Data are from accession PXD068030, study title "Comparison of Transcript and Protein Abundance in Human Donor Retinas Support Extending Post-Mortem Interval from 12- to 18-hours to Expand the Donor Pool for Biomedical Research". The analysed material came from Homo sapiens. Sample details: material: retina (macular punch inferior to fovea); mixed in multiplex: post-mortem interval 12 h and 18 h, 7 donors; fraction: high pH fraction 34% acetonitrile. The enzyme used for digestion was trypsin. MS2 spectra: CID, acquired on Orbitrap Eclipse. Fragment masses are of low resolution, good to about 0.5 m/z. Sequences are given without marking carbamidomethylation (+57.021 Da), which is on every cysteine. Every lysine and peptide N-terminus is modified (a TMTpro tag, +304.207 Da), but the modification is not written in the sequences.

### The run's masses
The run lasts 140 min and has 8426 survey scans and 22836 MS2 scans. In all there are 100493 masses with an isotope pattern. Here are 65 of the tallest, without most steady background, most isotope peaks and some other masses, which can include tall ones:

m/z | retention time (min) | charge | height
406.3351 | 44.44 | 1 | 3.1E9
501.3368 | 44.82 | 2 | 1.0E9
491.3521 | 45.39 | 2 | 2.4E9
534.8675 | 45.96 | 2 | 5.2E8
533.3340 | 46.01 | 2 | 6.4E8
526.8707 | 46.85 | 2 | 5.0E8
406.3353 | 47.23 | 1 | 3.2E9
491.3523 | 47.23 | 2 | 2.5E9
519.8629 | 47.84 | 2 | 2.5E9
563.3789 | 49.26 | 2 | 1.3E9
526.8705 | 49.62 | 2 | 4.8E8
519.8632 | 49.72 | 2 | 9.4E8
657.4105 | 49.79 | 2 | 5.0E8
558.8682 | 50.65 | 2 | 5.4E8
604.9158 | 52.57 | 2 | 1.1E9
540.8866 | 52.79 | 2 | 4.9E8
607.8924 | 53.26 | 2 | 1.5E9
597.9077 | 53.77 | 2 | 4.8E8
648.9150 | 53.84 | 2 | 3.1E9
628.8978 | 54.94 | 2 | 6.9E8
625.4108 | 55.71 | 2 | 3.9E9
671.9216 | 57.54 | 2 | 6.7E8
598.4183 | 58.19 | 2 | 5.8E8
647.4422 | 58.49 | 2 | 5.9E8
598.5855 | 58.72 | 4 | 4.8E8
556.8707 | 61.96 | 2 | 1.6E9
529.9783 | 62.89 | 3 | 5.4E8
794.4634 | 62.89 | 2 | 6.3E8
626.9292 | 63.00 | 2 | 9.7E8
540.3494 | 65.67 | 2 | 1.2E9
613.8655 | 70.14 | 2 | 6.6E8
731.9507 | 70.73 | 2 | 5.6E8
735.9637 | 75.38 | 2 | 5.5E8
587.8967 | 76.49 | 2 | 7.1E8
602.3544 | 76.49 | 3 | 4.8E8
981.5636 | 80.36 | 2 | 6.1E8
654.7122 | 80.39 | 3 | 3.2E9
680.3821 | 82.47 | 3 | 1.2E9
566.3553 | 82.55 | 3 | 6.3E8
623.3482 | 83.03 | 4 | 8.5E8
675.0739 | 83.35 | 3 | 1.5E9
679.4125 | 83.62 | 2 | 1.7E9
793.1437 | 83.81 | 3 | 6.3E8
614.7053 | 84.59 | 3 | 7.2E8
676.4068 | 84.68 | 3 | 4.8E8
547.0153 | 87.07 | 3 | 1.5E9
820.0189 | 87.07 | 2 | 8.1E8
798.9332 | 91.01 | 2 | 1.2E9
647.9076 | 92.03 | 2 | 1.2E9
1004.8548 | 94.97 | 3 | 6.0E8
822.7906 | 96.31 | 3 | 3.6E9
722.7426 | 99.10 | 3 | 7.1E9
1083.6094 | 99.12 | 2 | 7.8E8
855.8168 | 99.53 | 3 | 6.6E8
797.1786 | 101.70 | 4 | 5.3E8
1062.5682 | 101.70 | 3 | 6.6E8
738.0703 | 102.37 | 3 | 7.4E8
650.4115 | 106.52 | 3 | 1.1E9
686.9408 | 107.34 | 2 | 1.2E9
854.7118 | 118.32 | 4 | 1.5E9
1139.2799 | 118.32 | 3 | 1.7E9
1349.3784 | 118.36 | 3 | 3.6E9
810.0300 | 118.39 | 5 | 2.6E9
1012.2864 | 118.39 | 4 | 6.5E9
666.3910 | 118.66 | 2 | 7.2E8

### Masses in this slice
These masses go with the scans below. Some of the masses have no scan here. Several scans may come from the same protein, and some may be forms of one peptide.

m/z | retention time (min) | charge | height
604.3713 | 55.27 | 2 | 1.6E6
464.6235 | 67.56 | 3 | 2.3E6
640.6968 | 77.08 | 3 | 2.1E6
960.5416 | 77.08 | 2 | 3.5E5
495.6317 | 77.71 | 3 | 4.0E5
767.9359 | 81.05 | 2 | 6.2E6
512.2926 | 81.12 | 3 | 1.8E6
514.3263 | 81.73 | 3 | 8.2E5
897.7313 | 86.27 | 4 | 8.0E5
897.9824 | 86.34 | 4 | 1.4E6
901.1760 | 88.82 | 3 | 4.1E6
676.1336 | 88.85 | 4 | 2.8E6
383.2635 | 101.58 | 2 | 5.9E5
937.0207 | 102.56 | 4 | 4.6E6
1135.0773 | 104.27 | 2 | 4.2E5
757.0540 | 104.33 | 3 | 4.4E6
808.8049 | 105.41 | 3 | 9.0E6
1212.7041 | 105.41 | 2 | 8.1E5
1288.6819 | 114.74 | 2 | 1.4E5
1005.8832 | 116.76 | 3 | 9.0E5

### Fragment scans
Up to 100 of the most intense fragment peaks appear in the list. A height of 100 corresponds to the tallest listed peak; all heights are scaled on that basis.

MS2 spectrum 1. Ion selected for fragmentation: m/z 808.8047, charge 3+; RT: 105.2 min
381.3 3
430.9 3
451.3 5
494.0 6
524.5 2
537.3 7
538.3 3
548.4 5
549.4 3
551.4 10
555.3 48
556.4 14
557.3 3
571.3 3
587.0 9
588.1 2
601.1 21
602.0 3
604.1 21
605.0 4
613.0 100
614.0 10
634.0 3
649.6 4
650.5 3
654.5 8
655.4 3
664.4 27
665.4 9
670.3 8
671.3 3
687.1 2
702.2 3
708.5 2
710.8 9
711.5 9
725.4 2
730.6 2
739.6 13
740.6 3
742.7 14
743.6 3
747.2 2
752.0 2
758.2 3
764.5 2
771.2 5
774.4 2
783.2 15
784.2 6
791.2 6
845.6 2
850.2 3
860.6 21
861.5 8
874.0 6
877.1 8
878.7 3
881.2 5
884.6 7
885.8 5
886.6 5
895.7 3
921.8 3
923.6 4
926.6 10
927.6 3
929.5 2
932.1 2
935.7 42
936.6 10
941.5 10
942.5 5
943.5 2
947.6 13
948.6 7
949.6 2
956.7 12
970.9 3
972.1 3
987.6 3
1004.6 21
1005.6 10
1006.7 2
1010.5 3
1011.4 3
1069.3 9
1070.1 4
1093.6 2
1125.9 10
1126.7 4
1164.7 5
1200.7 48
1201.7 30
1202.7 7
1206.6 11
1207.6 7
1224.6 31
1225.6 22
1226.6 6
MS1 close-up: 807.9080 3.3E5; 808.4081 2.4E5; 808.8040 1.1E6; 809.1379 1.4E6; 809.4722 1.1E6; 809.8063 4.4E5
Peak identities: 555.3 [y5] | 654.5 [y6] | 884.6 [y8] | 941.5 [y9] | 1224.6 [y11] | 613.0 [y11^2] | 710.8 [y13^2] | 739.6 [y14^2] | 783.2 [y15^2] | 664.4 [b3] | 860.6 [b5] | 947.6 [b6] | 1004.6 [b7] | 1200.7 [b9] | 601.1 [b9^2] | 742.7 [b11^2] | 935.7 [b15^2] | 1069.3 [b18^2] | 1125.9 [b19^2] | 1206.6 [y11-H2O] | 926.6 [b15-H2O^2] | 551.4 [b2 or b8^2] | 556.4 [y5 M+1] | 655.4 [y6 M+1] | 665.4 [b3 M+1] | 861.5 [b5 M+1] | 942.5 [y9 M+1] | 948.6 [b6 M+1] | 1005.6 [b7 M+1] | 1201.7 [b9 M+1] | 1225.6 [y11 M+1]
First choice: FVLPVSGPVPWGTEVPGLIR
Probability correct: 99%
Other candidates: none found

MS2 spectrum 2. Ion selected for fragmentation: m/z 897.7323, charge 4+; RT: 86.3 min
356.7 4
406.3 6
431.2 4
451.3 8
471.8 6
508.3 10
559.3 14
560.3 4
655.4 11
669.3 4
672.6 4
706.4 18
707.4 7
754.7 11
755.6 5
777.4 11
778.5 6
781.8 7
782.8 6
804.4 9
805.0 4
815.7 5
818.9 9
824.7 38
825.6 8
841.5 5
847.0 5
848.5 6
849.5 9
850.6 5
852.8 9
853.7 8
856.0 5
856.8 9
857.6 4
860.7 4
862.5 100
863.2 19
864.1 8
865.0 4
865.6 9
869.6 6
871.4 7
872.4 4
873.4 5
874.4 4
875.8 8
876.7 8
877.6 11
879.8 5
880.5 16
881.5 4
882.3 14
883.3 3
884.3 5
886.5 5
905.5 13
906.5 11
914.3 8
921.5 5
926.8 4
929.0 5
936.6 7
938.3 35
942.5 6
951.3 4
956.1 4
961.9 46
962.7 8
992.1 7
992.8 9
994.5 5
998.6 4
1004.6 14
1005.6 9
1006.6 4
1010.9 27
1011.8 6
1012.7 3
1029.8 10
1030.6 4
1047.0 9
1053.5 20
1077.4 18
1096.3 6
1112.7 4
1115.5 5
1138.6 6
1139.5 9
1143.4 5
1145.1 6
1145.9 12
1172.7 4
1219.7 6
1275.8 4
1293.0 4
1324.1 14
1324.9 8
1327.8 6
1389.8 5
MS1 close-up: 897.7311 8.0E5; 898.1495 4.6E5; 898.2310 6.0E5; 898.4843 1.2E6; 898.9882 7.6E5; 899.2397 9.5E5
Peak identities: 431.2 [y4] | 559.3 [y6] | 706.4 [y7] | 777.4 [y8] | 848.5 [y9] | 905.5 [y10] | 1004.6 [y11] | 1324.1 [y23^2] | 992.8 [y26^3] | 942.5 [b6] | 471.8 [b6^2] | 824.7 [b17^3] | 862.5 [b18^3] | 914.3 [b20^3] | 938.3 [b21^3] | 961.9 [b22^3] | 1010.9 [b23^3] | 1029.8 [b24^3] | 1053.5 [b25^3] | 560.3 [y6 M+1] | 707.4 [y7 M+1] | 778.5 [y8 M+1] | 1005.6 [y11 M+1]
First choice: NHGVVMPDANKENTLNQLVGAAFGAAGQR
Probability correct: 99%
Other candidates: none found

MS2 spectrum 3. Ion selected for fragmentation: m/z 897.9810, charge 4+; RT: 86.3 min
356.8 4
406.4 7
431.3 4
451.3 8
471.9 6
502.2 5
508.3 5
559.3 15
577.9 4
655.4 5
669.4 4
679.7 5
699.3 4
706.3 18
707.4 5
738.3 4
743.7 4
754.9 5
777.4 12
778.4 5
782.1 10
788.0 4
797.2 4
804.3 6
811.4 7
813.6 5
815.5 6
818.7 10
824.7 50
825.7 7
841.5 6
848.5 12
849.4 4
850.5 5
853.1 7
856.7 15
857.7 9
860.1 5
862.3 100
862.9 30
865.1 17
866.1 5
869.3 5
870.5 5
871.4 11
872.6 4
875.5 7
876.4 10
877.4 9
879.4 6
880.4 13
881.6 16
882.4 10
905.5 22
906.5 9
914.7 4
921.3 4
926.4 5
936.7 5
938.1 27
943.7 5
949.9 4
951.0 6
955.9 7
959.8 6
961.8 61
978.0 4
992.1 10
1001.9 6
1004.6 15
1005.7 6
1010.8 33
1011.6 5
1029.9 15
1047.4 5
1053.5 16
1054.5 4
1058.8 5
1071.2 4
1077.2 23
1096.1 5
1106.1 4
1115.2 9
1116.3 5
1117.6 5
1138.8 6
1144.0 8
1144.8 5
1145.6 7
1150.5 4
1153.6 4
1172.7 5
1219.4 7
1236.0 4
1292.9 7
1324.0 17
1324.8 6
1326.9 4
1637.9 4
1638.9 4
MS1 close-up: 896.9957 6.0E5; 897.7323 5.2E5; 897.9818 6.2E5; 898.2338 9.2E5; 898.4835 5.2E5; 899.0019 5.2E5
Peak identities: 431.3 [y4] | 502.2 [y5] | 559.3 [y6] | 706.3 [y7] | 777.4 [y8] | 848.5 [y9] | 905.5 [y10] | 1004.6 [y11] | 1117.6 [y12] | 1324.0 [y23^2] | 951.0 [b12^2] | 1115.2 [b15^2] | 824.7 [b17^3] | 862.3 [b18^3] | 938.1 [b21^3] | 961.8 [b22^3] | 1010.8 [b23^3] | 1029.9 [b24^3] | 1053.5 [b25^3] | 1077.2 [b26^3] | 707.4 [y7 M+1] | 849.4 [y9 M+1] | 906.5 [y10 M+1] | 1005.7 [y11 M+1]
First choice: NHGVVMPDANKENTLNQLVGAAFGAAGQR via the M+1 peak
Probability correct: 85%
Other candidates: none found

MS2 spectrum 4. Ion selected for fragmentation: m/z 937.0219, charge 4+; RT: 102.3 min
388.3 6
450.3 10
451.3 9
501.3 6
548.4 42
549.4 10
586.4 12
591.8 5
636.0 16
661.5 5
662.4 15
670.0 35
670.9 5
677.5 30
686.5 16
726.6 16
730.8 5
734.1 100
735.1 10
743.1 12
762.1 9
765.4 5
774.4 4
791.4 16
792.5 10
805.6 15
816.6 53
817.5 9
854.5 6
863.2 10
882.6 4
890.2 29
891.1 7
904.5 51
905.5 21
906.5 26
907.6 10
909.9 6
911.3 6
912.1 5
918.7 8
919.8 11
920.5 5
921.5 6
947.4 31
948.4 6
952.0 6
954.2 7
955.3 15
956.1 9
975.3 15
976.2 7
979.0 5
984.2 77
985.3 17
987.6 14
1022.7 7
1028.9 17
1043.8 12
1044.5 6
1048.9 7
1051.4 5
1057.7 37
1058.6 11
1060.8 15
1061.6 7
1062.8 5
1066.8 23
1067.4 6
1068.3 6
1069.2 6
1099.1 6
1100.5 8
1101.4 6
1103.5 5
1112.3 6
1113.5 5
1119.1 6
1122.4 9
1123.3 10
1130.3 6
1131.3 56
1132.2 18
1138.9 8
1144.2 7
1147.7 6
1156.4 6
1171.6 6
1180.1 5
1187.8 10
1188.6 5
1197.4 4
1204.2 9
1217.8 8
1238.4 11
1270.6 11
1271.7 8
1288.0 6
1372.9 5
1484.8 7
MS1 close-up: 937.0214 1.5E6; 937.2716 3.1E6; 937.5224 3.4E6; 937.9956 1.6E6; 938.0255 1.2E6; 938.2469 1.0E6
Peak identities: 451.3 [y1] | 548.4 [y2] | 662.4 [y3] | 906.5 [y5] | 670.0 [y6^2] | 726.6 [y7^2] | 762.1 [y8^2] | 805.6 [y9^2] | 863.2 [y10^2] | 984.2 [y13^2] | 1057.7 [y14^2] | 1131.3 [y15^2] | 1187.8 [y16^2] | 1238.4 [y17^2] | 1372.9 [y20^2] | 904.5 [b6] | 1100.5 [b8] | 1171.6 [b9] | 586.4 [b9^2] | 1270.6 [b10] | 636.0 [b10^2] | 686.5 [b11^2] | 1484.8 [b12] | 816.6 [b13^2] | 890.2 [b14^2] | 918.7 [b15^2] | 1112.3 [b19^2] | 1147.7 [b20^2] | 1204.2 [b21^2] | 791.4 [y4 or b5] | 549.4 [y2 M+1] | 905.5 [b6 M+1] | 907.6 [y5 M+1] | 1101.4 [b8 M+1] | 1271.7 [b10 M+1]
First choice: GNSLDIPVAVTIFFGANDSALKDENPK
Probability correct: 99%
Other candidates: none found

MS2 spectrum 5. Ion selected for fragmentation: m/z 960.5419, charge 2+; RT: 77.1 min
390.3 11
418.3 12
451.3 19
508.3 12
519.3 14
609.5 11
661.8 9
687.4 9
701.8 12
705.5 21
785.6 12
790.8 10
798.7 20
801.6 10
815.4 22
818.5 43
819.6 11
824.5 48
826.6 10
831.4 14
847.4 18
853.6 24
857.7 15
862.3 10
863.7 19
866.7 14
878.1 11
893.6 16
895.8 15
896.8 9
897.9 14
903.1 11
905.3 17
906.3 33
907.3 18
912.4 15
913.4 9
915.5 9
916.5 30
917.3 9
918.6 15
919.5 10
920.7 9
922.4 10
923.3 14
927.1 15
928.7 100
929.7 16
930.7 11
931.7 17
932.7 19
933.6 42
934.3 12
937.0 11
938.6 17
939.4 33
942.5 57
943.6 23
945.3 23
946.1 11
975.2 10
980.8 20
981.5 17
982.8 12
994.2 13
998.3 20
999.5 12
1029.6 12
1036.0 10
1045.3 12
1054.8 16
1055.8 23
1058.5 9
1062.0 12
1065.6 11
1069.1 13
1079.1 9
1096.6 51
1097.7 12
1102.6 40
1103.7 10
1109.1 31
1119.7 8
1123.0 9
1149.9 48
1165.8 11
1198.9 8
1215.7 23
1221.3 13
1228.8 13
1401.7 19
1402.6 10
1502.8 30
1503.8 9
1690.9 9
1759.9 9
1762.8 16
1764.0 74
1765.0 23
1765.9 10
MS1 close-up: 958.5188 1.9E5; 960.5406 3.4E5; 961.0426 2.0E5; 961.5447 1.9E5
Peak identities: 451.3 [y1] | 508.3 [y2] | 609.5 [y3] | 824.5 [y5] | 939.4 [y6] | 1102.6 [y7] | 1215.7 [y8] | 1401.7 [y9] | 1502.8 [y10] | 418.3 [b1] | 519.3 [b2] | 705.5 [b3] | 818.5 [b4] | 981.5 [b5] | 1096.6 [b6] | 687.4 [b3-H2O] | 390.3 [a1] | 819.6 [b4 M+1] | 1097.7 [b6 M+1] | 1103.7 [y7 M+1] | 1402.6 [y9 M+1] | 1503.8 [y10 M+1]
First choice: ITWLYDNTTGK
Probability correct: 99%
Other candidates: none found

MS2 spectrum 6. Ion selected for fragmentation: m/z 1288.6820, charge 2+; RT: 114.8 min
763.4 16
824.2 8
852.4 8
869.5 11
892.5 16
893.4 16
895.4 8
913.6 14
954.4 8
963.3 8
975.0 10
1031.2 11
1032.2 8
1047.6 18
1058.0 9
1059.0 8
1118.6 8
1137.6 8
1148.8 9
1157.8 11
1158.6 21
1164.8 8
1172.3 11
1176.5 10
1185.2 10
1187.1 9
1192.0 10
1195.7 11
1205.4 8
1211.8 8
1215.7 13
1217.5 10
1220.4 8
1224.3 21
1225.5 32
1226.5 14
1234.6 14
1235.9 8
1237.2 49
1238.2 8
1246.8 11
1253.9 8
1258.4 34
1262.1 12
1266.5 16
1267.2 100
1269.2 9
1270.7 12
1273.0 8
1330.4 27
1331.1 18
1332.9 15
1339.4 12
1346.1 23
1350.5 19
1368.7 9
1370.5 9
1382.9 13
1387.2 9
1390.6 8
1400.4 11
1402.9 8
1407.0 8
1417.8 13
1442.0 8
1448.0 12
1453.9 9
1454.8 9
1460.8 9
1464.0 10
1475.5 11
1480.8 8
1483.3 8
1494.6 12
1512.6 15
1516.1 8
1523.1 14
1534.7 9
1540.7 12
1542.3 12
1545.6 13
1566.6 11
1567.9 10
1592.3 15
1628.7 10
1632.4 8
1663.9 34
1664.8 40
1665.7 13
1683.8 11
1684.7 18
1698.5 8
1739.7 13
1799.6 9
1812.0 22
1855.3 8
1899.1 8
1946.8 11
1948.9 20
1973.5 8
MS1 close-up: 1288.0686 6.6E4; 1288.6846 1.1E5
Peak identities: 763.4 [y6] | 1225.5 [y10] | 1683.8 [y14] | 892.5 [b5] | 1534.7 [b11] | 1226.5 [y10 M+1]
First choice: VIIFDASWNPSYDIQSIFR via the M+1 peak
Probability correct: 50%
Other candidates: none found

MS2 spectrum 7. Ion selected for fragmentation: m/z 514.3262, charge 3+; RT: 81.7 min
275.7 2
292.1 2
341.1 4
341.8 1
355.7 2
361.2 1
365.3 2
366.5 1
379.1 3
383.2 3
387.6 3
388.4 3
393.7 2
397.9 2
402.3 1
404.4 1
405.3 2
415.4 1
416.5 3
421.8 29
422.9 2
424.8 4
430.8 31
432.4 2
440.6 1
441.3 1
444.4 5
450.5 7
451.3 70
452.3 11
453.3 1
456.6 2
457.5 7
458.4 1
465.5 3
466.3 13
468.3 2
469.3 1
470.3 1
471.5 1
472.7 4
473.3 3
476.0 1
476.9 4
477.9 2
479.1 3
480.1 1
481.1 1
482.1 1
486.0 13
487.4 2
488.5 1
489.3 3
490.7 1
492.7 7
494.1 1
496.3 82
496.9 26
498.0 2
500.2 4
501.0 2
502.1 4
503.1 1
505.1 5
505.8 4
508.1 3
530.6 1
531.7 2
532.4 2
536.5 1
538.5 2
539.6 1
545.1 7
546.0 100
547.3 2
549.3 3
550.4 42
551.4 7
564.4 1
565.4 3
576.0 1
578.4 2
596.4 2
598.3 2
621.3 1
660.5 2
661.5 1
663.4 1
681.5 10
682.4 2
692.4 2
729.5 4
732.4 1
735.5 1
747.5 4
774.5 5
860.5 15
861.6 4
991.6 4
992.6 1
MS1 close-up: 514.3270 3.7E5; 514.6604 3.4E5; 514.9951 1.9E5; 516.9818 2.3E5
Peak identities: 451.3 [y1] | 550.4 [y2] | 681.5 [y3] | 547.3 [b2] | 747.5 [b4] | 860.5 [b5] | 430.8 [b5^2] | 991.6 [b6] | 496.3 [b6^2] | 546.0 [b7^2] | 532.4 [y2-H2O] | 421.8 [b5-H2O^2] | 452.3 [y1 M+1] | 551.4 [y2 M+1] | 682.4 [y3 M+1] | 861.6 [b5 M+1] | 992.6 [b6 M+1]
First choice: EILSLMVK
Probability correct: 98%
Other candidates: none found

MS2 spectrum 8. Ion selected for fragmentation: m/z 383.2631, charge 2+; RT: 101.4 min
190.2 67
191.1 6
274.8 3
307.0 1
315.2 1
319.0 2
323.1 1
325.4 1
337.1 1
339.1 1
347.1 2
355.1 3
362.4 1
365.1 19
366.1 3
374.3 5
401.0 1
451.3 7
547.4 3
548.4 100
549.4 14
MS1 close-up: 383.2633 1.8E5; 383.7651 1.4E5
Peak identities: -
First choice: not identified

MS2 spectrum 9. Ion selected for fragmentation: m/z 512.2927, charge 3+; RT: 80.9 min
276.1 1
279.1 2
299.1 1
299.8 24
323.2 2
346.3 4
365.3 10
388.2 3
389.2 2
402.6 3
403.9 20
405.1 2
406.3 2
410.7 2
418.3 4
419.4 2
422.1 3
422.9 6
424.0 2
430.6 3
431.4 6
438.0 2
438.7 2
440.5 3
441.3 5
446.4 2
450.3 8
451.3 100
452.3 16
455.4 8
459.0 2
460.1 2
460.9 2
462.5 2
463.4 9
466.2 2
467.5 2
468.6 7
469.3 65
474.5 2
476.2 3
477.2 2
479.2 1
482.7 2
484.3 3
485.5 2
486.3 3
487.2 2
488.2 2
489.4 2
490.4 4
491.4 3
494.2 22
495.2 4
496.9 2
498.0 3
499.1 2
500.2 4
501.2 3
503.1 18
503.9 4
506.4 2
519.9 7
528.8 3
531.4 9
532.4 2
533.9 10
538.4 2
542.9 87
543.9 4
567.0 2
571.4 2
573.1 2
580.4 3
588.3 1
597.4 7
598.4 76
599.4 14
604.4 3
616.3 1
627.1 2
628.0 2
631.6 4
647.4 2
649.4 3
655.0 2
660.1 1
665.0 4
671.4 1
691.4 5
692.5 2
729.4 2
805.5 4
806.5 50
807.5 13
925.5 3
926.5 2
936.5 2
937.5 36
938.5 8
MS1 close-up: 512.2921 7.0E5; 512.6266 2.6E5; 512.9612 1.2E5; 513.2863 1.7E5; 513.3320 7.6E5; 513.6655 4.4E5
Peak identities: 451.3 [y1] | 598.4 [y2] | 299.8 [y2^2] | 365.3 [y3^2] | 422.9 [y4^2] | 503.1 [y5^2] | 418.3 [b1] | 531.4 [b2] | 691.4 [b3] | 806.5 [b4] | 403.9 [b4^2] | 937.5 [b5] | 469.3 [b5^2] | 542.9 [b6^2] | 580.4 [y2-H2O] | 533.9 [b6-H2O^2] | 452.3 [y1 M+1] | 532.4 [b2 M+1] | 599.4 [y2 M+1] | 692.5 [b3 M+1] | 807.5 [b4 M+1] | 938.5 [b5 M+1]
First choice: LLCDMFK
Probability correct: 99%
Other candidates: none found

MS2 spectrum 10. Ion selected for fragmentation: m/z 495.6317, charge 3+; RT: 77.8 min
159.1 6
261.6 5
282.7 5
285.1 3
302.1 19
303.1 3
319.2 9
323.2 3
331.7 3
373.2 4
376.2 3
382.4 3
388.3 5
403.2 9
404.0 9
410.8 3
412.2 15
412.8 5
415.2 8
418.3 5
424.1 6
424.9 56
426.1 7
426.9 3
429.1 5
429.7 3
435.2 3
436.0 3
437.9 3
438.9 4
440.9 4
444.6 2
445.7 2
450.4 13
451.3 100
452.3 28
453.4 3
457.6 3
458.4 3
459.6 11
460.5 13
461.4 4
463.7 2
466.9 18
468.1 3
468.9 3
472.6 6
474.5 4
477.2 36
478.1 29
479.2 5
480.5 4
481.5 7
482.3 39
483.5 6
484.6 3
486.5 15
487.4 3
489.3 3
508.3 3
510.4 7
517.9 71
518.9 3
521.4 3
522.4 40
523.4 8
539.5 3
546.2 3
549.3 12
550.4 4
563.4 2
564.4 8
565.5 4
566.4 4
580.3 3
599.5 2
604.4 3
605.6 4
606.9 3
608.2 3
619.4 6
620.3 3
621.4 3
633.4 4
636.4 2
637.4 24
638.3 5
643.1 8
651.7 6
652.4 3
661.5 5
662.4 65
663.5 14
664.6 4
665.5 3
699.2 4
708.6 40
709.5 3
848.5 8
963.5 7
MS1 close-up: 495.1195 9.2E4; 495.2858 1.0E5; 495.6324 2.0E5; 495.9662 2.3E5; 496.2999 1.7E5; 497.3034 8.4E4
Peak identities: 451.3 [y1] | 522.4 [y2] | 637.4 [y3] | 319.2 [y3^2] | 412.2 [y4^2] | 418.3 [b1] | 549.3 [b2] | 662.4 [b3] | 848.5 [b4] | 424.9 [b4^2] | 963.5 [b5] | 482.3 [b5^2] | 517.9 [b6^2] | 619.4 [y3-H2O] | 521.4 [a2] | 159.1 [immonium W] | 452.3 [y1 M+1] | 523.4 [y2 M+1] | 550.4 [b2 M+1] | 638.3 [y3 M+1] | 663.5 [b3 M+1]
First choice: LMLWDAK
Probability correct: 99%
Other candidates: none found

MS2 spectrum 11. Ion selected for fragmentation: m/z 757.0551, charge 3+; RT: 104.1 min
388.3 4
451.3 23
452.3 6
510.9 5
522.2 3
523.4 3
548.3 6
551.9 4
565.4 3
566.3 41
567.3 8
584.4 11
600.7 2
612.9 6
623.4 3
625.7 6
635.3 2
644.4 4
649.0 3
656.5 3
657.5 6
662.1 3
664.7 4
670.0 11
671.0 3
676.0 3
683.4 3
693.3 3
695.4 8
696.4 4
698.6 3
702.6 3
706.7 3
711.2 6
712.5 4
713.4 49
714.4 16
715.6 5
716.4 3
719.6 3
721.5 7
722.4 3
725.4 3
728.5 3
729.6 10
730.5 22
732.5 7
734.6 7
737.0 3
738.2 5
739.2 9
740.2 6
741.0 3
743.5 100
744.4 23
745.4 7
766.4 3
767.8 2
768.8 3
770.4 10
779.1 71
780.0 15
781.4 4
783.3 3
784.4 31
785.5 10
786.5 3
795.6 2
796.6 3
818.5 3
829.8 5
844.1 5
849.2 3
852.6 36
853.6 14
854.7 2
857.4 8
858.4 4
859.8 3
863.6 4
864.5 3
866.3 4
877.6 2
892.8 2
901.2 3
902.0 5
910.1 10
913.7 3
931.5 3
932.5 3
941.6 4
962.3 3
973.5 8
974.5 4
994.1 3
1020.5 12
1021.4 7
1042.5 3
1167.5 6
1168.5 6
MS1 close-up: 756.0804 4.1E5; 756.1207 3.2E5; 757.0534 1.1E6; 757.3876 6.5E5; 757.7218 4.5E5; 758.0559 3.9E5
Peak identities: 451.3 [y1] | 566.3 [y2] | 713.4 [y3] | 784.4 [y4] | 931.5 [y5] | 857.4 [b4] | 1020.5 [b5] | 1167.5 [b6] | 584.4 [b6^2] | 670.0 [b8^2] | 743.5 [b9^2] | 779.1 [b10^2] | 852.6 [b11^2] | 910.1 [b12^2] | 548.3 [y2-H2O] | 695.4 [y3-H2O] | 452.3 [y1 M+1] | 567.3 [y2 M+1] | 714.4 [y3 M+1] | 785.5 [y4 M+1] | 858.4 [b4 M+1] | 1021.4 [b5 M+1] | 1168.5 [b6 M+1]
First choice: EFFEYFGNFAFDK
Probability correct: 99%
Other candidates: none found

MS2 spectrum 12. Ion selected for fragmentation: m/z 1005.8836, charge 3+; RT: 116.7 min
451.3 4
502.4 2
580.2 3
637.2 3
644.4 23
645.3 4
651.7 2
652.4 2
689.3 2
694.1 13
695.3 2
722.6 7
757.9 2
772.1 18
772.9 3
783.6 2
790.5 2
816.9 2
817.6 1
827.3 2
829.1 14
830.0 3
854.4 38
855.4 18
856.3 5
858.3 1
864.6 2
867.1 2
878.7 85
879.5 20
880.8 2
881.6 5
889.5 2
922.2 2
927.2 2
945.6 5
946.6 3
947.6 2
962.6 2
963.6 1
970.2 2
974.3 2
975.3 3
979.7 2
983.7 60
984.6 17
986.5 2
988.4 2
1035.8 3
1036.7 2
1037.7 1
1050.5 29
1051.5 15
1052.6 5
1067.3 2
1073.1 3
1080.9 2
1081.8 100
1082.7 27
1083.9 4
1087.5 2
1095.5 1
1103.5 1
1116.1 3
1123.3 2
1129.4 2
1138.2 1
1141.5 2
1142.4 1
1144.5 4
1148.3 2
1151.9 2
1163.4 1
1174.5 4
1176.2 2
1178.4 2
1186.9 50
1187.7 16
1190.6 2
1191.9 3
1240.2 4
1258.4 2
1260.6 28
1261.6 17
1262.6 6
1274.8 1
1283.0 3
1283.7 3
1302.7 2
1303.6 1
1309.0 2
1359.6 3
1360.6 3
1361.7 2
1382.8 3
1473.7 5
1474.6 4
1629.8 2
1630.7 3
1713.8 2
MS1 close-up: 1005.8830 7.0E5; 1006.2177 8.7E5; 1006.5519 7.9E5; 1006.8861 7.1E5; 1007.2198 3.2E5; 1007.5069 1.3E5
Peak identities: 854.4 [y7] | 1050.5 [y9] | 1260.6 [y11] | 1359.6 [y12] | 1473.7 [y13] | 1629.8 [y15] | 580.2 [b8^2] | 694.1 [b10^2] | 772.1 [b12^2] | 829.1 [b13^2] | 878.7 [b14^2] | 983.7 [b16^2] | 1081.8 [b18^2] | 1186.9 [b20^2] | 644.4 [b9^2 or y5] | 855.4 [y7 M+1] | 1051.5 [y9 M+1] | 1261.6 [y11 M+1] | 1360.6 [y12 M+1] | 1474.6 [y13 M+1]
First choice: YAHLVDVGQVGVNVPIPVPLPM(ox)FSF
Probability correct: 99%
Other candidates: none found

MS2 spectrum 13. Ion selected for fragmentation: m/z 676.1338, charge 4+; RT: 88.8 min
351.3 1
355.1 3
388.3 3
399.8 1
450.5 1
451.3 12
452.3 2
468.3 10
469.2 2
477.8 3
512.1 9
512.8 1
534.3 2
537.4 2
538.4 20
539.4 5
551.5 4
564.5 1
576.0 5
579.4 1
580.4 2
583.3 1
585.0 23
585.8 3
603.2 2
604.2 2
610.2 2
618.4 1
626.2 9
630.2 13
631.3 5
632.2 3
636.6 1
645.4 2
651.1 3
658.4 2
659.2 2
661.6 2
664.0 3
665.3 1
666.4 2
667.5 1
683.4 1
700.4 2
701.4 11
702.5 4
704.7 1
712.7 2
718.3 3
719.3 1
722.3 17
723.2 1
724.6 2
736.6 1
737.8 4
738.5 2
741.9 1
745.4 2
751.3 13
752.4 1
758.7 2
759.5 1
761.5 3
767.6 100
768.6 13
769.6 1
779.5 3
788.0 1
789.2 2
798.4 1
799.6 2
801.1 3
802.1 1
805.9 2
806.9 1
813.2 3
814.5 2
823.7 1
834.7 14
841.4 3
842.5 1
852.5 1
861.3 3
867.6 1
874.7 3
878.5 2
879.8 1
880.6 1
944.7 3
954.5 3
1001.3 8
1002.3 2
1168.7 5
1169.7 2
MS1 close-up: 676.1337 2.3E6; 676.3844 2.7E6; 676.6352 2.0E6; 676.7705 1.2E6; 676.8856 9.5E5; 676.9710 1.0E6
Peak identities: 451.3 [y1] | 538.4 [y2] | 701.4 [y3] | 814.5 [y4] | 1168.7 [y7] | 585.0 [y7^2] | 801.1 [y8^2] | 874.7 [y9^2] | 841.4 [b4] | 954.5 [b5] | 767.6 [b7^2] | 944.7 [b10^2] | 1001.3 [b11^2] | 539.4 [y2 M+1] | 702.5 [y3 M+1] | 842.5 [b4 M+1] | 1169.7 [y7 M+1]
First choice: FMEELFKPQELYSK
Probability correct: 99%
Other candidates: none found

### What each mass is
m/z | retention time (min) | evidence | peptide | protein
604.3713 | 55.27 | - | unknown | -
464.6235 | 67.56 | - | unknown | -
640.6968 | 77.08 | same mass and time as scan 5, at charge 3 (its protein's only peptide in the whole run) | ITWLYDNTTGK | TGM3 (rests on one peptide)
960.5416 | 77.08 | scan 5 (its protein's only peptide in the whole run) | ITWLYDNTTGK | TGM3 (rests on one peptide)
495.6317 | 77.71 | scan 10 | LMLWDAK | UBR1
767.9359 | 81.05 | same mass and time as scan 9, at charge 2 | LLCDMFK | NR2E3
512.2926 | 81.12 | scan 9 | LLCDMFK | NR2E3
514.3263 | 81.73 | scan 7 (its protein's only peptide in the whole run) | EILSLMVK | TRAF6 (rests on one peptide)
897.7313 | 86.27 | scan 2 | NHGVVMPDANKENTLNQLVGAAFGAAGQR | ALDH6A1
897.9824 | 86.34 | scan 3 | NHGVVMPDANKENTLNQLVGAAFGAAGQR via the M+1 peak | ALDH6A1
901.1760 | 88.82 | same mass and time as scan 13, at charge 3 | FMEELFKPQELYSK | OSCP1
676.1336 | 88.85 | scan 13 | FMEELFKPQELYSK | OSCP1
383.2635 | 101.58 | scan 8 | unknown | -
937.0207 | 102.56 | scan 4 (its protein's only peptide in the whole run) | GNSLDIPVAVTIFFGANDSALKDENPK | IAH1 (rests on one peptide)
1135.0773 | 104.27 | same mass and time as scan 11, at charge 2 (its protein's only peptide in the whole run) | EFFEYFGNFAFDK | MTPAP (rests on one peptide)
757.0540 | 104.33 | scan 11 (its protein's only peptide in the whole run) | EFFEYFGNFAFDK | MTPAP (rests on one peptide)
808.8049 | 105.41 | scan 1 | FVLPVSGPVPWGTEVPGLIR | OSCP1
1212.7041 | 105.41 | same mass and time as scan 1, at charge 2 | FVLPVSGPVPWGTEVPGLIR | OSCP1
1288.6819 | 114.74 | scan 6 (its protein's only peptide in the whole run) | VIIFDASWNPSYDIQSIFR via the M+1 peak (only a guess) | ATRX, if the peptide is right (rests on one peptide)
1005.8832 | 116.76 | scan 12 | YAHLVDVGQVGVNVPIPVPLPM(ox)FSF | ALDH6A1

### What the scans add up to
- Scans 1 and 13: 2 peptides of Protein OSCP1 (OSCP1, Q8WVF1). These scans cover residues 61-74 and 198-217 of its 389 residues.
- Scans 2, 3 and 12: 2 peptides of Methylmalonate-semialdehyde/malonate-semialdehyde dehydrogenase [acylating], mitochondrial (ALDH6A1, Q02252). These scans cover residues 288-316 and 460-484 of its 535 residues.